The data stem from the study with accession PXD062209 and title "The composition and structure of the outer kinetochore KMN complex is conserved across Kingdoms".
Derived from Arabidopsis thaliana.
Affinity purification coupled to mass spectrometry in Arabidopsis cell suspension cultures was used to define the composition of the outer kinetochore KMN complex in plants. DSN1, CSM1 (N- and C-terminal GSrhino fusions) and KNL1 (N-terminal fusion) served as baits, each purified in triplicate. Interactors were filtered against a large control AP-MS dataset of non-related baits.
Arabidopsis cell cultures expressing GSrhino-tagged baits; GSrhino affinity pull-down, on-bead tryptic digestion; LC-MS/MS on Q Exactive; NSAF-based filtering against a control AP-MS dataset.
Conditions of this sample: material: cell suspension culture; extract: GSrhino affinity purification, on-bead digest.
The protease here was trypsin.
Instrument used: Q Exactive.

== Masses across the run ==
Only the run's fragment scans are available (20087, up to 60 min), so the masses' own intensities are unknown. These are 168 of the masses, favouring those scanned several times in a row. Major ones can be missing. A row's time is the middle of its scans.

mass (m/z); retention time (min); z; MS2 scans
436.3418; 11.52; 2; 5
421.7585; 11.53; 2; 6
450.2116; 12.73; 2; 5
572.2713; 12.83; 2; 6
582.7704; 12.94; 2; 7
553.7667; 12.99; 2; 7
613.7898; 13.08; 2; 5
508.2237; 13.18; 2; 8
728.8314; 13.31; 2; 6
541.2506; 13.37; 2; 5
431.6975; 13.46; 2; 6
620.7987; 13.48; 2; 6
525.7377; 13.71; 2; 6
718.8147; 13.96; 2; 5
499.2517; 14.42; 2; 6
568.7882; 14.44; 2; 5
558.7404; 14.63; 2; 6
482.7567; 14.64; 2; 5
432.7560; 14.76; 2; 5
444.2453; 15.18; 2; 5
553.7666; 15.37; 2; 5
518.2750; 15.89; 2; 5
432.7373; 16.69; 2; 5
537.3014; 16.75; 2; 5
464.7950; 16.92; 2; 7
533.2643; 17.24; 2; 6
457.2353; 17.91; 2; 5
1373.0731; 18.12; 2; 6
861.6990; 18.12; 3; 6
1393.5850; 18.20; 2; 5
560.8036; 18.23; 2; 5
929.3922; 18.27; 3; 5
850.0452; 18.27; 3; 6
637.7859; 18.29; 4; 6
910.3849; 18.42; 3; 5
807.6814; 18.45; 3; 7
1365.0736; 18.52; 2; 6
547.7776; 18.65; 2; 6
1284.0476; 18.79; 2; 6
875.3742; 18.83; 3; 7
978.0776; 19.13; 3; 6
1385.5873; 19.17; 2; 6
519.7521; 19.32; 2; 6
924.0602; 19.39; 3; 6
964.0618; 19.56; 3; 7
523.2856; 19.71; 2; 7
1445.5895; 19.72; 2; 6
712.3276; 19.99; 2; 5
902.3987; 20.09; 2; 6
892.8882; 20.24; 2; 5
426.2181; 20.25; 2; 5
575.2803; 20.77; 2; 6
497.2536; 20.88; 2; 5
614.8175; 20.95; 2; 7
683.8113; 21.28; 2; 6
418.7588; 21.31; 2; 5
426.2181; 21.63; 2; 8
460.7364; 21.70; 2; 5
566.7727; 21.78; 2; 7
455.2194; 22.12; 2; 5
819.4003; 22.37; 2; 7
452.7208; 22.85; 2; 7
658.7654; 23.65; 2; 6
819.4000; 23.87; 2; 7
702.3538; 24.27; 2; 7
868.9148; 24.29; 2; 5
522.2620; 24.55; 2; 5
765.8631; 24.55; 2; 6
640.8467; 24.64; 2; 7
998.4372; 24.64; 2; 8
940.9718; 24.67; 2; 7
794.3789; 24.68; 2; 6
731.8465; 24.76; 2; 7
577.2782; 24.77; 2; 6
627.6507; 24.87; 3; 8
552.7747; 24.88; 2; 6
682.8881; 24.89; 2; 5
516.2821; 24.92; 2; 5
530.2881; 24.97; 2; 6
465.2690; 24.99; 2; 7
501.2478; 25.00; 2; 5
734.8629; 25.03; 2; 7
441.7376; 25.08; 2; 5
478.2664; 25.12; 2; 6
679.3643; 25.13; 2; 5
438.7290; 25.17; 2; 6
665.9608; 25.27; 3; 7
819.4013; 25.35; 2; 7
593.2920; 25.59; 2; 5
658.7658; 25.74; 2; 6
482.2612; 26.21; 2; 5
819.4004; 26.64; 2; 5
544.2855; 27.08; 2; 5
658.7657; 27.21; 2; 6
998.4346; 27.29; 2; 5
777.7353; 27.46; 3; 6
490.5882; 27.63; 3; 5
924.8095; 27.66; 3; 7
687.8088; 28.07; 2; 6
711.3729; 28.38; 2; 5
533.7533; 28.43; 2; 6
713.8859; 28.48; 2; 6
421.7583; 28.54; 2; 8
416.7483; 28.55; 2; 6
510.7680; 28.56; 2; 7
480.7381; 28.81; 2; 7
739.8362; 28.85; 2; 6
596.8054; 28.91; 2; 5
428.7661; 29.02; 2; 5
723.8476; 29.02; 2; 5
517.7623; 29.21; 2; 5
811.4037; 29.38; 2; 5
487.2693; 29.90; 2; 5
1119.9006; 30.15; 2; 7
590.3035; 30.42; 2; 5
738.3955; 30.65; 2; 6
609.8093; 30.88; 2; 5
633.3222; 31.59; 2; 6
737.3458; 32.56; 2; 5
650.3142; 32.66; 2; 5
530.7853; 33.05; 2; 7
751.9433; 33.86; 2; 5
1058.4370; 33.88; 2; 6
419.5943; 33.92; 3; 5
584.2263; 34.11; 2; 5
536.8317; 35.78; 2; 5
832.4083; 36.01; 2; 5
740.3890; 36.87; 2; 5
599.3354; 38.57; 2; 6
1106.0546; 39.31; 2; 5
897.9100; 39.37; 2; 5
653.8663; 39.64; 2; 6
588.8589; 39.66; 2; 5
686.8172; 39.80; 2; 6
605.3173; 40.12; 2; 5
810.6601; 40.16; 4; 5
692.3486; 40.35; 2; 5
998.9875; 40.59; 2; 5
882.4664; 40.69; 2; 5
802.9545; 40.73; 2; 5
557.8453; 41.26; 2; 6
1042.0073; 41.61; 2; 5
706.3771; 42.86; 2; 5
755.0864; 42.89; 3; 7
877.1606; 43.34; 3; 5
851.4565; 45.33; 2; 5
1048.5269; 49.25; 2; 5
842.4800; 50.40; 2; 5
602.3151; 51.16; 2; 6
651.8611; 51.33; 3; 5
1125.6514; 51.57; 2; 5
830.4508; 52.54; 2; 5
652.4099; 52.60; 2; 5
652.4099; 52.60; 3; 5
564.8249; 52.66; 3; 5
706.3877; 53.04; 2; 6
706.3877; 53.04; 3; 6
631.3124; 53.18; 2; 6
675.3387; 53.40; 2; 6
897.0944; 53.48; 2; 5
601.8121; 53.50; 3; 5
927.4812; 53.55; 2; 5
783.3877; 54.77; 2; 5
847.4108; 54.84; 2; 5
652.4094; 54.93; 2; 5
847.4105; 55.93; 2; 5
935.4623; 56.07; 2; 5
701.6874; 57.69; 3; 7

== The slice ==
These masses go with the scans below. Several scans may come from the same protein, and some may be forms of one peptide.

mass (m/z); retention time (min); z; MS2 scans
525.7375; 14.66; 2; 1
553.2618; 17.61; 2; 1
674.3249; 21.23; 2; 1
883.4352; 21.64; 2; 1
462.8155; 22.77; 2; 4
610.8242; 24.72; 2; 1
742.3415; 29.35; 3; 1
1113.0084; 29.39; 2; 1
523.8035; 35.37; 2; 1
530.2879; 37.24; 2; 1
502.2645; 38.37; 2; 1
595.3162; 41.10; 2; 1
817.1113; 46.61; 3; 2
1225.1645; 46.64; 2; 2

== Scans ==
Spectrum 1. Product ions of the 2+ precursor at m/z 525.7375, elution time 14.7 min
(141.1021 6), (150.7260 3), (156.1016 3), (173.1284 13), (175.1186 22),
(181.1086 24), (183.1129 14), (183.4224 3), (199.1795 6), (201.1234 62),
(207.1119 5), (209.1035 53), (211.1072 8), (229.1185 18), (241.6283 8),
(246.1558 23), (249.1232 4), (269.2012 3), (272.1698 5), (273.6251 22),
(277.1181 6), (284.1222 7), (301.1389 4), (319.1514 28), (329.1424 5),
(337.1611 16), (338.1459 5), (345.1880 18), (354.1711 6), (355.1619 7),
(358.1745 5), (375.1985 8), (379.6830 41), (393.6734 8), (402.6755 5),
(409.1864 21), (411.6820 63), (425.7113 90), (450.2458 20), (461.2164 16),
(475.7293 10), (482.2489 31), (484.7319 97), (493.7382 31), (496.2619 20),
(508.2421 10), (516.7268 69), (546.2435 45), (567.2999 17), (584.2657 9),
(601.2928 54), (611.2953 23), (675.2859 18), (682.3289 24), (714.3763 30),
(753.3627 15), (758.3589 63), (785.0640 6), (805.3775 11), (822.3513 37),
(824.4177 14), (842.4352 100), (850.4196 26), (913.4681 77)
Plausible peptides:
  EVFEHSM[+15.9949]R (confidence 99%)
Assigned peaks: 175.1186 [y1 +R] | 409.1864 [y3 +SM[+15.9949]] | 546.2435 [y4 +H] | 273.6251 [y4 2+] | 675.2859 [y5 +E] | 338.1459 [y5 2+] | 822.3513 [y6 +F] | 411.6820 [y6 2+] | 461.2164 [y7 2+ +V] | 229.1185 [b2 +EV] | 345.1880 [y3-CH4SO] | 482.2489 [y4-CH4SO] | 241.6283 [y4-CH4SO 2+] | 329.1424 [y5-H2O 2+] | 758.3589 [y6-CH4SO] | 379.6830 [y6-CH4SO 2+] | 402.6755 [y6-H2O 2+] | 211.1072 [b2-H2O] | 358.1745 [b3-H2O] | 201.1234 [a2] | 493.7382 [prec-CH4SO 2+] | 516.7268 [prec-H2O 2+]
Likely interfering peptide: HAQLPEEAR/2 at m/z 525.77, with 209.1035 [b2] | 246.1558 [y2] | 337.1611 [b3] | 375.1985 [y3] | 450.2458 [b4] | 601.2928 [y5] | 714.3763 [y6] | 805.3775 [b7] | 842.4352 [y7] | 913.4681 [y8]

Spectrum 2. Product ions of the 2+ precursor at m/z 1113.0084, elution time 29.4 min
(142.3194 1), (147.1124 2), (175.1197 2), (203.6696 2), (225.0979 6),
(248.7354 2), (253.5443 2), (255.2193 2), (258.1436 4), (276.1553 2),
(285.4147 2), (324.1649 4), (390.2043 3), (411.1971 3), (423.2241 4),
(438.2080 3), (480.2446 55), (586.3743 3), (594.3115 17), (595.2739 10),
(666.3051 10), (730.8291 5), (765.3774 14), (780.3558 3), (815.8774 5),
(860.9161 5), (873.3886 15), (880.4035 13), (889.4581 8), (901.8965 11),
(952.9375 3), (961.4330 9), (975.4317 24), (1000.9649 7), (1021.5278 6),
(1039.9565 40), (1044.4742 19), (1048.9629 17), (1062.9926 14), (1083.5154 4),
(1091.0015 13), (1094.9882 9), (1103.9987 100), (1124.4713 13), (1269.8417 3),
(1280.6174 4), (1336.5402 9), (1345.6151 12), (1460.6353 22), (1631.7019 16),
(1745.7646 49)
Plausible peptides:
  HSVNRPPTPDEDDVADGFEK (confidence 99%)
Assigned peaks: 147.1124 [y1 +K] | 276.1553 [y2 +E] | 423.2241 [y3 +F] | 480.2446 [y4 +G] | 595.2739 [y5 +D] | 666.3051 [y6 +A] | 765.3774 [y7 +V] | 880.4035 [y8 +D] | 1124.4713 [y10 +ED] | 1336.5402 [y12 +PD] | 1631.7019 [y15 +PPT] | 1000.9649 [y18 2+ +VNR] | 1044.4742 [y19 2+ +S] | 225.0979 [b2 +HS] | 324.1649 [b3 +V] | 438.2080 [b4 +N] | 594.3115 [b5 +R] | 889.4581 [b8 +PPT] | 1345.6151 [b12] | 1460.6353 [b13 +D] | 730.8291 [b13 2+] | 780.3558 [b14 2+ +V] | 815.8774 [b15 2+ +A] | 1745.7646 [b16 +D] | 873.3886 [b16 2+] | 901.8965 [b17 2+ +G] | 975.4317 [b18 2+ +F] | 1039.9565 [b19 2+ +E] | 258.1436 [y2-H2O] | 1083.5154 [b10-H2O] | 1103.9987 [prec-H2O 2+]

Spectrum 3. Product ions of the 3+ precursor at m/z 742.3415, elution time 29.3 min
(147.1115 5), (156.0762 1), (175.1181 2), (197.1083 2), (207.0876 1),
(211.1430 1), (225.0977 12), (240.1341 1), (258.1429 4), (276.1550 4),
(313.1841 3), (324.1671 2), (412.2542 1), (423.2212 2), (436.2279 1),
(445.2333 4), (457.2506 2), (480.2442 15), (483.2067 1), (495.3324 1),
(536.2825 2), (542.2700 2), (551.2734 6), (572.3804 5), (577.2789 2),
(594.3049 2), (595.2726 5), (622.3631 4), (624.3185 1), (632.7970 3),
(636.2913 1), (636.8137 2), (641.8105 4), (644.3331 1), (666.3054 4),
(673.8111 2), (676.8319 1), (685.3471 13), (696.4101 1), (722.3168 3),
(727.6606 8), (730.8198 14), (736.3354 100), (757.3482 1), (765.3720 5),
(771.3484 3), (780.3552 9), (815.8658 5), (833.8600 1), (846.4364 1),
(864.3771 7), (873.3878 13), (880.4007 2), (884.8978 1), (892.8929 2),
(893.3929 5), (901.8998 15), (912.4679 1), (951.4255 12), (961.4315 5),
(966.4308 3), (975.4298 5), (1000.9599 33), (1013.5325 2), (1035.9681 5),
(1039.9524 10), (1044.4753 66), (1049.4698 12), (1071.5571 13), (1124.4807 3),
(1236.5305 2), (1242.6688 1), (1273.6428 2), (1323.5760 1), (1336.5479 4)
Same neutral mass as scan 2, at another charge and at about the same time. Shared peaks include scan 2's y5, y6, y7, y8, y10, y12, y18 2+ and y19 2+.
Plausible peptides:
  HSVNRPPTPDEDDVADGFEK (confidence 99%)
Assigned peaks: 147.1115 [y1 +K] | 276.1550 [y2 +E] | 423.2212 [y3 +F] | 480.2442 [y4 +G] | 595.2726 [y5 +D] | 666.3054 [y6 +A] | 765.3720 [y7 +V] | 880.4007 [y8 +D] | 1124.4807 [y10 +ED] | 1336.5479 [y12 +PD] | 951.4255 [y17 2+] | 1000.9599 [y18 2+ +V] | 1044.4753 [y19 2+ +S] | 225.0977 [b2 +HS] | 324.1671 [b3 +V] | 594.3049 [b5 +NR] | 445.2333 [b8 2+ +PPT] | 551.2734 [b10 2+ +PD] | 730.8198 [b13 2+ +EDD] | 780.3552 [b14 2+ +V] | 815.8658 [b15 2+ +A] | 873.3878 [b16 2+ +D] | 901.8998 [b17 2+ +G] | 975.4298 [b18 2+ +F] | 1039.9524 [b19 2+ +E] | 258.1429 [y2-H2O] | 1035.9681 [y19-NH3 2+] | 207.0876 [b2-H2O] | 577.2789 [b5-NH3] | 436.2279 [b8-H2O 2+] | 542.2700 [b10-H2O 2+] | 771.3484 [b14-H2O 2+] | 864.3771 [b16-H2O 2+] | 892.8929 [b17-H2O 2+] | 893.3929 [b17-NH3 2+] | 966.4308 [b18-H2O 2+] | 736.3354 [prec-H2O 3+] | 457.2506 [SVNR internal]

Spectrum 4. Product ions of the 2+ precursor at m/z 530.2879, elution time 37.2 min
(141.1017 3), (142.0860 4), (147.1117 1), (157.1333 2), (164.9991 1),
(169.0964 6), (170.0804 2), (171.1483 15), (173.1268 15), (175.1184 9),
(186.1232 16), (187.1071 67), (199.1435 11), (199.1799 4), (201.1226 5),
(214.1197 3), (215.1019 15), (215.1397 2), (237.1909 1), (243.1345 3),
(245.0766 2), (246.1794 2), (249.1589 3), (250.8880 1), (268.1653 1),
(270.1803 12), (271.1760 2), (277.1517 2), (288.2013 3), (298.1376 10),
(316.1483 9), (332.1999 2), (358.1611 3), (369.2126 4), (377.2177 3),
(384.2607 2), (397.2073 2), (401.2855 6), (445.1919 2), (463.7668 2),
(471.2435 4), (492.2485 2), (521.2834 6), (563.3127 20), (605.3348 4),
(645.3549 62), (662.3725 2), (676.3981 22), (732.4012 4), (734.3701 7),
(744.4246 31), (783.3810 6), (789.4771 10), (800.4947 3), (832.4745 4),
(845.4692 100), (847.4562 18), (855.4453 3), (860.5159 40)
Plausible peptides:
  DVTVDELIR (confidence 99%)
Assigned peaks: 175.1184 [y1 +R] | 288.2013 [y2 +I] | 401.2855 [y3 +L] | 645.3549 [y5 +DE] | 744.4246 [y6 +V] | 845.4692 [y7 +T] | 215.1019 [b2 +DV] | 316.1483 [b3 +T] | 271.1760 [y2-NH3] | 384.2607 [y3-NH3] | 463.7668 [y8-H2O 2+] | 298.1376 [b3-H2O] | 397.2073 [b4-H2O] | 187.1071 [a2] | 521.2834 [prec-H2O 2+] | 173.1268 [VT-CO internal] | 201.1226 [VT internal] | 215.1397 [EL-CO internal] | 243.1345 [EL internal] | 245.0766 [DE internal] | 358.1611 [DEL internal] | 445.1919 [TVDE internal] | 471.2435 [DELI internal]
Likely interfering peptide: VVALISSTLR/2 at m/z 529.83, with 199.1435 [b2] | 270.1803 [b3] | 563.3127 [y5] | 676.3981 [y6] | 789.4771 [y7] | 860.5159 [y8]

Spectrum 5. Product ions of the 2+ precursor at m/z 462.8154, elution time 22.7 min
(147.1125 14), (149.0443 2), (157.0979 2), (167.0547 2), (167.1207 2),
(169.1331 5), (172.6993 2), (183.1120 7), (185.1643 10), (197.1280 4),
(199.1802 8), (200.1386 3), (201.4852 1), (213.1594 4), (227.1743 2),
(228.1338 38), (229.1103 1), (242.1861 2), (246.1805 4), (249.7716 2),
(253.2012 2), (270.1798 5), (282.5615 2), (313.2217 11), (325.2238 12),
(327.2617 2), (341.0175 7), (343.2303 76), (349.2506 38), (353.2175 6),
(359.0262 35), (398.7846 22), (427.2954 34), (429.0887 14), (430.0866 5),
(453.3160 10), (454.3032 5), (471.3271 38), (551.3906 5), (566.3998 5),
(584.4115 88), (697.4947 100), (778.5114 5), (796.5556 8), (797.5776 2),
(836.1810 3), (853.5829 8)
Plausible peptides:
  AGVIIKPVK (confidence 99%)
Assigned peaks: 147.1125 [y1 +K] | 246.1805 [y2 +V] | 343.2303 [y3 +P] | 471.3271 [y4 +K] | 584.4115 [y5 +I] | 697.4947 [y6 +I] | 349.2506 [y6 2+] | 796.5556 [y7 +V] | 398.7846 [y7 2+] | 853.5829 [y8 +G] | 427.2954 [y8 2+] | 228.1338 [b3 +AGV] | 454.3032 [b5 +II] | 778.5114 [b8 +KPV] | 325.2238 [y3-H2O] | 453.3160 [y4-H2O] | 200.1386 [a3] | 157.0979 [GV internal] | 169.1331 [PV-CO internal] | 185.1643 [VI-CO internal] | 197.1280 [PV internal] | 199.1802 [II-CO internal] | 213.1594 [VI internal] | 227.1743 [II internal] | 242.1861 [IK internal] | 270.1798 [GVI internal]

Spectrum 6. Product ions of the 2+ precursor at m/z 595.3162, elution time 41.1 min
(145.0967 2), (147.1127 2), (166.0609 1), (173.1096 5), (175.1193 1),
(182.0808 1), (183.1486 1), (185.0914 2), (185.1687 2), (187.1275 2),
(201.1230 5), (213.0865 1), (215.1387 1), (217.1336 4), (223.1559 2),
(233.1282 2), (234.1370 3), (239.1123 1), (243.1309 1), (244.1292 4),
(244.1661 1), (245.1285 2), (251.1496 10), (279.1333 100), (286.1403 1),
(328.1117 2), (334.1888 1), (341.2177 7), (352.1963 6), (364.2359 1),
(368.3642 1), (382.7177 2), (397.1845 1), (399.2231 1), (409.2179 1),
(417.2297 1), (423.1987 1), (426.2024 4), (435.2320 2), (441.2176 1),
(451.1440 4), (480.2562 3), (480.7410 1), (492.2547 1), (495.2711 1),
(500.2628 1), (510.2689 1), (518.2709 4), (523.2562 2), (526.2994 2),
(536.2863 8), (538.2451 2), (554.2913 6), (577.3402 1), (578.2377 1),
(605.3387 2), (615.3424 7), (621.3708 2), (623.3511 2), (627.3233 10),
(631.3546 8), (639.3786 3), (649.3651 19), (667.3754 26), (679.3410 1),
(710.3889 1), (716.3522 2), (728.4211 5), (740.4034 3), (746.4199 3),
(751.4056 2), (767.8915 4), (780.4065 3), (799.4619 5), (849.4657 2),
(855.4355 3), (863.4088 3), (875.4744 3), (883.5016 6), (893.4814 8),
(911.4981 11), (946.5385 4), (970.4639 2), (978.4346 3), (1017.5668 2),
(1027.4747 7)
Plausible peptides:
  LHTTTLPFPY (confidence 99%)
Assigned peaks: 182.0808 [y1 +Y] | 279.1333 [y2 +P] | 426.2024 [y3 +F] | 523.2562 [y4 +P] | 251.1496 [b2 +LH] | 352.1963 [b3 +T] | 554.2913 [b5 +TT] | 667.3754 [b6 +L] | 334.1888 [b6 2+] | 382.7177 [b7 2+ +P] | 911.4981 [b8 +F] | 435.2320 [b4-H2O] | 536.2863 [b5-H2O] | 649.3651 [b6-H2O] | 746.4199 [b7-H2O] | 893.4814 [b8-H2O] | 223.1559 [a2] | 526.2994 [a5] | 639.3786 [a6] | 883.5016 [a8] | 215.1387 [TL internal] | 217.1336 [PF-CO internal] | 239.1123 [HT internal] | 245.1285 [PF internal]

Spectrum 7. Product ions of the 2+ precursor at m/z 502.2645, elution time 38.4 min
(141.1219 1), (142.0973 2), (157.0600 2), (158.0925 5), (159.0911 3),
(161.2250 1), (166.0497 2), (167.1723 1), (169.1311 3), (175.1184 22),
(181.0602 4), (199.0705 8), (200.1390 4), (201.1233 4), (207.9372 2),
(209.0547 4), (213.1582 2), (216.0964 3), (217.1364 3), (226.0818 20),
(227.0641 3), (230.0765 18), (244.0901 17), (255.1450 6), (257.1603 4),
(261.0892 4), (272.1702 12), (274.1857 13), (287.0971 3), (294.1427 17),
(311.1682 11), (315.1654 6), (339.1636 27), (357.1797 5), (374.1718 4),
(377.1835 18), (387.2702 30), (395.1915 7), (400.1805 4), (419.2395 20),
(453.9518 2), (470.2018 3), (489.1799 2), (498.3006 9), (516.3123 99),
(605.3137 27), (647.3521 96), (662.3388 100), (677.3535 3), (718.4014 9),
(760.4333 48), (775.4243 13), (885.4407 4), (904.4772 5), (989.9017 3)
Plausible peptides:
  ENLMELVR (confidence 99%)
Assigned peaks: 175.1184 [y1 +R] | 274.1857 [y2 +V] | 387.2702 [y3 +L] | 516.3123 [y4 +E] | 647.3521 [y5 +M] | 760.4333 [y6 +L] | 244.0901 [b2 +EN] | 357.1797 [b3 +L] | 158.0925 [y1-NH3] | 257.1603 [y2-NH3] | 498.3006 [y4-H2O] | 226.0818 [b2-H2O] | 227.0641 [b2-NH3] | 339.1636 [b3-H2O] | 470.2018 [b4-H2O] | 216.0964 [a2] | 213.1582 [LV internal] | 261.0892 [ME internal] | 374.1718 [LME internal]
Likely interfering peptide: GGDLGWFPR/2 at m/z 502.75, with 230.0765 [b3] | 272.1702 [y2] | 400.1805 [b5] | 419.2395 [y3] | 605.3137 [y4] | 662.3388 [y5] | 775.4243 [y6]

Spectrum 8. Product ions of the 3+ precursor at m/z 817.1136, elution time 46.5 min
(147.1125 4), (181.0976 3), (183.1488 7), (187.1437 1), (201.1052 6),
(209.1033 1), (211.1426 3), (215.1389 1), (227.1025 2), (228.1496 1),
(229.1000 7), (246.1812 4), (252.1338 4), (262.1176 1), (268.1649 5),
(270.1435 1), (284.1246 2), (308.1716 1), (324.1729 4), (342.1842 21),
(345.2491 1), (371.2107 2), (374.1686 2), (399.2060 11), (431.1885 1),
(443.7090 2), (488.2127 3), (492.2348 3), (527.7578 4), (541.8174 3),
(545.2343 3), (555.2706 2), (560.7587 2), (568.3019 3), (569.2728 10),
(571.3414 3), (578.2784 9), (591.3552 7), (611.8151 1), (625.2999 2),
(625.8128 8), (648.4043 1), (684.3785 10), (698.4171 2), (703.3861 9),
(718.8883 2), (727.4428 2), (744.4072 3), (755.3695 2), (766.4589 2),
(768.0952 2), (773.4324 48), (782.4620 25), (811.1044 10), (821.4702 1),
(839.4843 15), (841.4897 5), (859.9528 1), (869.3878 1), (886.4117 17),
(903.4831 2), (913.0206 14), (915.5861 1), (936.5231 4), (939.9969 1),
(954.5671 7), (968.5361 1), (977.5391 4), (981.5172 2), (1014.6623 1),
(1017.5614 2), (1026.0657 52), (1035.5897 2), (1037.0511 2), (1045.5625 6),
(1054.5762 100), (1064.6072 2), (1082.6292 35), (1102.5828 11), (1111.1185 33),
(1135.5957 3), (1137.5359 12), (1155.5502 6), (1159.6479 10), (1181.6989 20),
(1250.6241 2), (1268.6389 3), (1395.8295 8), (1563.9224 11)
Plausible peptides:
  MPIGPEFNPATIVGALNRPEVVK (confidence 99%)
Assigned peaks: 147.1125 [y1 +K] | 246.1812 [y2 +V] | 345.2491 [y3 +V] | 571.3414 [y5 +PE] | 727.4428 [y6 +R] | 841.4897 [y7 +N] | 954.5671 [y8 +L] | 1082.6292 [y10 +GA] | 541.8174 [y10 2+] | 1181.6989 [y11 +V] | 591.3552 [y11 2+] | 1395.8295 [y13 +TI] | 698.4171 [y13 2+] | 1563.9224 [y15 +PA] | 782.4620 [y15 2+] | 839.4843 [y16 2+ +N] | 913.0206 [y17 2+ +F] | 977.5391 [y18 2+ +E] | 1026.0657 [y19 2+ +P] | 1054.5762 [y20 2+ +G] | 703.3861 [y20 3+] | 1111.1185 [y21 2+ +I] | 1159.6479 [y22 2+ +P] | 773.4324 [y22 3+] | 229.1000 [b2 +MP] | 342.1842 [b3 +I] | 399.2060 [b4 +G] | 625.2999 [b6 +PE] | 886.4117 [b8 +FN] | 1155.5502 [b11 +PAT] | 1268.6389 [b12 +I] | 939.9969 [b18 2+] | 1102.5828 [b21 2+ +PEV] | 968.5361 [y18-H2O 2+] | 1017.5614 [y19-NH3 2+] | 1045.5625 [y20-H2O 2+] | 324.1729 [b3-H2O] | 869.3878 [b8-NH3] | 1137.5359 [b11-H2O] | 1250.6241 [b12-H2O] | 201.1052 [a2] | 371.2107 [a4] | 811.1044 [prec-H2O 3+] | 183.1488 [PI-CO internal] | 187.1437 [TI-CO internal] | 211.1426 [PI internal] | 215.1389 [TI internal] | 227.1025 [PE internal] | 252.1338 [PAT-H2O internal] | 262.1176 [FN internal] | 268.1649 [PIG internal] | 270.1435 [PAT internal] | 284.1246 [GPE internal] | 374.1686 [PEF internal] | 431.1885 [GPEF internal] | 488.2127 [PEFN internal]

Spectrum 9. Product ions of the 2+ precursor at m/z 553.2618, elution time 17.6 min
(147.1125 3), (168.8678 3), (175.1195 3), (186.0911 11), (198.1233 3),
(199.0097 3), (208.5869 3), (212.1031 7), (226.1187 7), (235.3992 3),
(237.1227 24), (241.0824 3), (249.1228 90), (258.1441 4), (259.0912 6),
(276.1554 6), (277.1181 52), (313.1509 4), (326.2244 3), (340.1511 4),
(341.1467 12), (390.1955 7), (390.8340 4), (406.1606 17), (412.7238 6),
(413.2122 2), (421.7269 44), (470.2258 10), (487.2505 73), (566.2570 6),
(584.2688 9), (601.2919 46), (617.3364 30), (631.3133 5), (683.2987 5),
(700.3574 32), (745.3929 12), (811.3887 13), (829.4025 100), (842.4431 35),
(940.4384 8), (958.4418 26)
Plausible peptides:
  FEEVNPNEK (confidence 99%)
Assigned peaks: 147.1125 [y1 +K] | 276.1554 [y2 +E] | 390.1955 [y3 +N] | 487.2505 [y4 +P] | 601.2919 [y5 +N] | 700.3574 [y6 +V] | 829.4025 [y7 +E] | 958.4418 [y8 +E] | 277.1181 [b2 +FE] | 406.1606 [b3 +E] | 258.1441 [y2-H2O] | 470.2258 [y4-NH3] | 584.2688 [y5-NH3] | 811.3887 [y7-H2O] | 940.4384 [y8-H2O] | 249.1228 [a2] | 212.1031 [NP internal] | 241.0824 [EE-H2O internal] | 259.0912 [EE internal] | 341.1467 [PNE internal]

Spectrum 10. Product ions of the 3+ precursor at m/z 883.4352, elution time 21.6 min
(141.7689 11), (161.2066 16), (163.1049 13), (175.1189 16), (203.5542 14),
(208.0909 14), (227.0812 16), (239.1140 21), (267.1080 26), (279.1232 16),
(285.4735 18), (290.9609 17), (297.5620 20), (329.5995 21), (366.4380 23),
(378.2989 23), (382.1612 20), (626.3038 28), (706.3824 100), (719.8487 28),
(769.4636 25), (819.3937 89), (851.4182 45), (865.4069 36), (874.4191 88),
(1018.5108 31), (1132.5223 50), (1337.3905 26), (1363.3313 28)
Plausible peptides: unknown

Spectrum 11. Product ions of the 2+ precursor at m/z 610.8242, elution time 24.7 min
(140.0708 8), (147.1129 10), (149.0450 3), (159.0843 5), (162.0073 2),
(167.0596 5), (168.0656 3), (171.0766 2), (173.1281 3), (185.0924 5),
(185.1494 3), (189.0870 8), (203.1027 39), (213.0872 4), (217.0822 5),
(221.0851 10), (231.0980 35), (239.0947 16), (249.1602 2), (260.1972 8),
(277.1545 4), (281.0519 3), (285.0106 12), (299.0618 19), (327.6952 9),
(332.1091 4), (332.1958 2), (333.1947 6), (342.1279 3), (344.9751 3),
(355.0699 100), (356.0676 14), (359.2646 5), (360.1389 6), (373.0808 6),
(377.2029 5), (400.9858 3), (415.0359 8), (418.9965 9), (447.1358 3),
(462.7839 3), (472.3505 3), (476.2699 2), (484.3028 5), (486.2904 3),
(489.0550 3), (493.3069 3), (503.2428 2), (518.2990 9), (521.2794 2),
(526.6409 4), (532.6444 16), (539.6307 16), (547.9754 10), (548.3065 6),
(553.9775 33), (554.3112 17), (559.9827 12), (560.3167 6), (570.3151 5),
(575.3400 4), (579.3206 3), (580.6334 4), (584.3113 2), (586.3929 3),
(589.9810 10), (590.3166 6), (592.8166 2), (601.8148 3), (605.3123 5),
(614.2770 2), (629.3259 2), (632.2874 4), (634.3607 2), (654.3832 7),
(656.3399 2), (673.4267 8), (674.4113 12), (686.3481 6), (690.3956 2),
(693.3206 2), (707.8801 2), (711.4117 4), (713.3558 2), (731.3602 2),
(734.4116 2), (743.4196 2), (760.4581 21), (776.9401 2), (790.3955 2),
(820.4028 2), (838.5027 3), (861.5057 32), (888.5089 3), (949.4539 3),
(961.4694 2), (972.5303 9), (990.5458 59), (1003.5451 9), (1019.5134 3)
Plausible peptides: no peptide assigned

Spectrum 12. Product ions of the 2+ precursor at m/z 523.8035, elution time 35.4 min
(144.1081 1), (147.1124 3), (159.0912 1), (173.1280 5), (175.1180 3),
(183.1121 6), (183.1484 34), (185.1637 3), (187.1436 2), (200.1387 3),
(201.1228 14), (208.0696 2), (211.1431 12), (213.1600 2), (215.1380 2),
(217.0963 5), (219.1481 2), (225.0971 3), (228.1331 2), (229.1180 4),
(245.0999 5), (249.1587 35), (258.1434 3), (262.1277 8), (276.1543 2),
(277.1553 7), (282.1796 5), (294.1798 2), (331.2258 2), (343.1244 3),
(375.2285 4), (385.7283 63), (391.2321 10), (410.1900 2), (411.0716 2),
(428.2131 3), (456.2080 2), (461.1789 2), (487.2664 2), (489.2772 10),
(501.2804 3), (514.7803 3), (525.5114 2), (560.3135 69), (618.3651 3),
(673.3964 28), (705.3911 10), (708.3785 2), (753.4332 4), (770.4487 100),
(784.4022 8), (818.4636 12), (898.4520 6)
Plausible peptides:
  YLPIANISR (confidence 99%)
Assigned peaks: 175.1180 [y1 +R] | 489.2772 [y4 +NIS] | 560.3135 [y5 +A] | 673.3964 [y6 +I] | 770.4487 [y7 +P] | 385.7283 [y7 2+] | 277.1553 [b2 +YL] | 249.1587 [a2] | 173.1280 [IS-CO internal] | 183.1121 [IS-H2O internal] | 183.1484 [LP-CO internal] | 200.1387 [NI-CO internal] | 201.1228 [IS internal] | 211.1431 [LP internal] | 228.1331 [NI internal] | 282.1796 [PIA internal]

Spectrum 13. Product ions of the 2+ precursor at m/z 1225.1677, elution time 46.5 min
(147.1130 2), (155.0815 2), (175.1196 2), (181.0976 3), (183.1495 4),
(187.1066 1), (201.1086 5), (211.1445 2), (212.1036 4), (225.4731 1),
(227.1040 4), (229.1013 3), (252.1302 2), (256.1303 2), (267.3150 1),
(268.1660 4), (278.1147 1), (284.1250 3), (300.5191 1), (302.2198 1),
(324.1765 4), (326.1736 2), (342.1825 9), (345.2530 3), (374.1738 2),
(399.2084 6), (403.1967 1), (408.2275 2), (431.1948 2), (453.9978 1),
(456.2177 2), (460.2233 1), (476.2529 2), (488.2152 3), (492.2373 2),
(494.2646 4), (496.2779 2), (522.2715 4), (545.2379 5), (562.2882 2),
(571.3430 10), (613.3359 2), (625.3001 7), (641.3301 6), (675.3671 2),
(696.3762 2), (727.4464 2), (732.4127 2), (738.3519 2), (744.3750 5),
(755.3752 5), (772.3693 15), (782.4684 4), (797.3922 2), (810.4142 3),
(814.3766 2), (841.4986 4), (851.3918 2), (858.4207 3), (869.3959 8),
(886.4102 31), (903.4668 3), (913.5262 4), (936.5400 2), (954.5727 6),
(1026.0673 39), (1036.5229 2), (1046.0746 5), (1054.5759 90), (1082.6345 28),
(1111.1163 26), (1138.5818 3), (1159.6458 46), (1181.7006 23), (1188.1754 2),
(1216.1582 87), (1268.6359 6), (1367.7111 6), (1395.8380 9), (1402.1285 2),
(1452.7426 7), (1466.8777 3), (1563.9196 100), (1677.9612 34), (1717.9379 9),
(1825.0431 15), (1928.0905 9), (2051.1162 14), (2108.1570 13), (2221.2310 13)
The same neutral mass as scan 8, at another charge and at about the same time. The peaks in common include scan 8's y11, y13, y15, y15 2+, y19 2+, y20 2+, y21 2+ and y22 2+.
Plausible peptides:
  MPIGPEFNPATIVGALNRPEVVK (confidence 99%)
Assigned peaks: 147.1130 [y1 +K] | 345.2530 [y3 +VV] | 571.3430 [y5 +PE] | 727.4464 [y6 +R] | 841.4986 [y7 +N] | 954.5727 [y8 +L] | 1082.6345 [y10 +GA] | 1181.7006 [y11 +V] | 1395.8380 [y13 +TI] | 1466.8777 [y14 +A] | 1563.9196 [y15 +P] | 782.4684 [y15 2+] | 1677.9612 [y16 +N] | 1825.0431 [y17 +F] | 2051.1162 [y19 +PE] | 1026.0673 [y19 2+] | 2108.1570 [y20 +G] | 1054.5759 [y20 2+] | 2221.2310 [y21 +I] | 1111.1163 [y21 2+] | 1159.6458 [y22 2+ +P] | 229.1013 [b2 +MP] | 342.1825 [b3 +I] | 399.2084 [b4 +G] | 625.3001 [b6 +PE] | 772.3693 [b7 +F] | 886.4102 [b8 +N] | 1268.6359 [b12] | 1367.7111 [b13 +V] | 1046.0746 [y20-NH3 2+] | 324.1765 [b3-H2O] | 869.3959 [b8-NH3] | 201.1086 [a2] | 744.3750 [a7] | 858.4207 [a8] | 1216.1582 [prec-H2O 2+] | 155.0815 [GP internal] | 183.1495 [PI-CO internal] | 211.1445 [PI internal] | 212.1036 [NP internal] | 227.1040 [PE internal] | 268.1660 [PIG internal] | 284.1250 [GPE internal] | 326.1736 [PEV internal] | 374.1738 [PEF internal] | 431.1948 [GPEF internal] | 488.2152 [PEFN internal] | 494.2646 [PIGPE internal] | 641.3301 [PIGPEF internal]

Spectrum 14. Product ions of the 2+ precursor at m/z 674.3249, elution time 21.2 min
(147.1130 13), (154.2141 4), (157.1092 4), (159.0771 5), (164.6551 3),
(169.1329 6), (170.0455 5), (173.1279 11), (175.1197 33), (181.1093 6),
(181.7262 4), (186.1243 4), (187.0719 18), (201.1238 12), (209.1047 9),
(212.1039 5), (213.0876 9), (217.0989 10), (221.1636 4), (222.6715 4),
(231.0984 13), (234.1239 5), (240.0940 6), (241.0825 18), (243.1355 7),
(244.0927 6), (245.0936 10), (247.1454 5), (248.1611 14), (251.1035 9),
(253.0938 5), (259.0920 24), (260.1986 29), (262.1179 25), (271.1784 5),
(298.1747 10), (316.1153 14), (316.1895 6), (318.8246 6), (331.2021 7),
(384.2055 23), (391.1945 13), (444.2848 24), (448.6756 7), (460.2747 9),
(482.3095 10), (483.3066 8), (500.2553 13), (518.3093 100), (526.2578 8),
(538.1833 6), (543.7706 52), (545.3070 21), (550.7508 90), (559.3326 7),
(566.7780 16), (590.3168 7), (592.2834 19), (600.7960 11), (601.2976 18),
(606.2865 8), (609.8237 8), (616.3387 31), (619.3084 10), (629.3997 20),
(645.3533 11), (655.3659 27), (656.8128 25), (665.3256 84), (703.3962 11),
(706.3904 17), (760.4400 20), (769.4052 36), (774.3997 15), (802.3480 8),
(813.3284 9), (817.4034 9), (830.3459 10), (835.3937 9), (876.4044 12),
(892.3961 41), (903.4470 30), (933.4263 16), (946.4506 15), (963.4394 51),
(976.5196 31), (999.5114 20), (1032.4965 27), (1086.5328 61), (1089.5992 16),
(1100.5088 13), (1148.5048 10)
Plausible peptides:
  FNSTENHPFVR (confidence 99%)
Assigned peaks: 175.1197 [y1 +R] | 518.3093 [y4 +PFV] | 655.3659 [y5 +H] | 769.4052 [y6 +N] | 999.5114 [y8 +TE] | 500.2553 [y8 2+] | 1086.5328 [y9 +S] | 543.7706 [y9 2+] | 600.7960 [y10 2+ +N] | 262.1179 [b2 +FN] | 830.3459 [b7] | 157.1092 [y1-H2O] | 592.2834 [y10-NH3 2+] | 245.0936 [b2-NH3] | 813.3284 [b7-NH3] | 234.1239 [a2] | 802.3480 [a7] | 665.3256 [prec-H2O 2+]

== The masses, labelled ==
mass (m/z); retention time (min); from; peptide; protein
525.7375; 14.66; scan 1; EVFEHSM[+15.9949]R; Uncharacterized protein (A0A178V0R0)
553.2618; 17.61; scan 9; FEEVNPNEK; Uncharacterized protein (A0A178V0R0)
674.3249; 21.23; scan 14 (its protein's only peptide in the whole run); FNSTENHPFVR; RST1 (rests on one peptide)
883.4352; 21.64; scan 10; unassigned; -
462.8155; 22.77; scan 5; AGVIIKPVK; Uncharacterized protein (A0A178V0R0)
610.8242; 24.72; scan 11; unassigned; -
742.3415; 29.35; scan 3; HSVNRPPTPDEDDVADGFEK; ENY2
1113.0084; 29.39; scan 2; HSVNRPPTPDEDDVADGFEK; ENY2
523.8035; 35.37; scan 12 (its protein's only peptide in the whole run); YLPIANISR; NFYB1 (rests on one peptide)
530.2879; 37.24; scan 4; DVTVDELIR; ENY2
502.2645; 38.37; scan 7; ENLMELVR; ENY2
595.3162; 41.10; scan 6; LHTTTLPFPY; Uncharacterized protein (A0A178V0R0)
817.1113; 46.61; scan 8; MPIGPEFNPATIVGALNRPEVVK; Uncharacterized protein (A0A178V0R0)
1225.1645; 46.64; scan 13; MPIGPEFNPATIVGALNRPEVVK; Uncharacterized protein (A0A178V0R0)

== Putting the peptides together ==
- Scans 1, 5, 6, 8, 9 and 13: 5 peptides of Uncharacterized protein (AXX17_At4g03010, A0A178V0R0). These scans cover residues 758-767, 771-801 and 803-820 of its 855 residues.
- Scans 2, 3, 4 and 7: 3 peptides of Transcription and mRNA export factor ENY2 (ENY2, Q6NQ54). These scans cover residues 3-22, 42-49 and 76-84 of its 115 residues.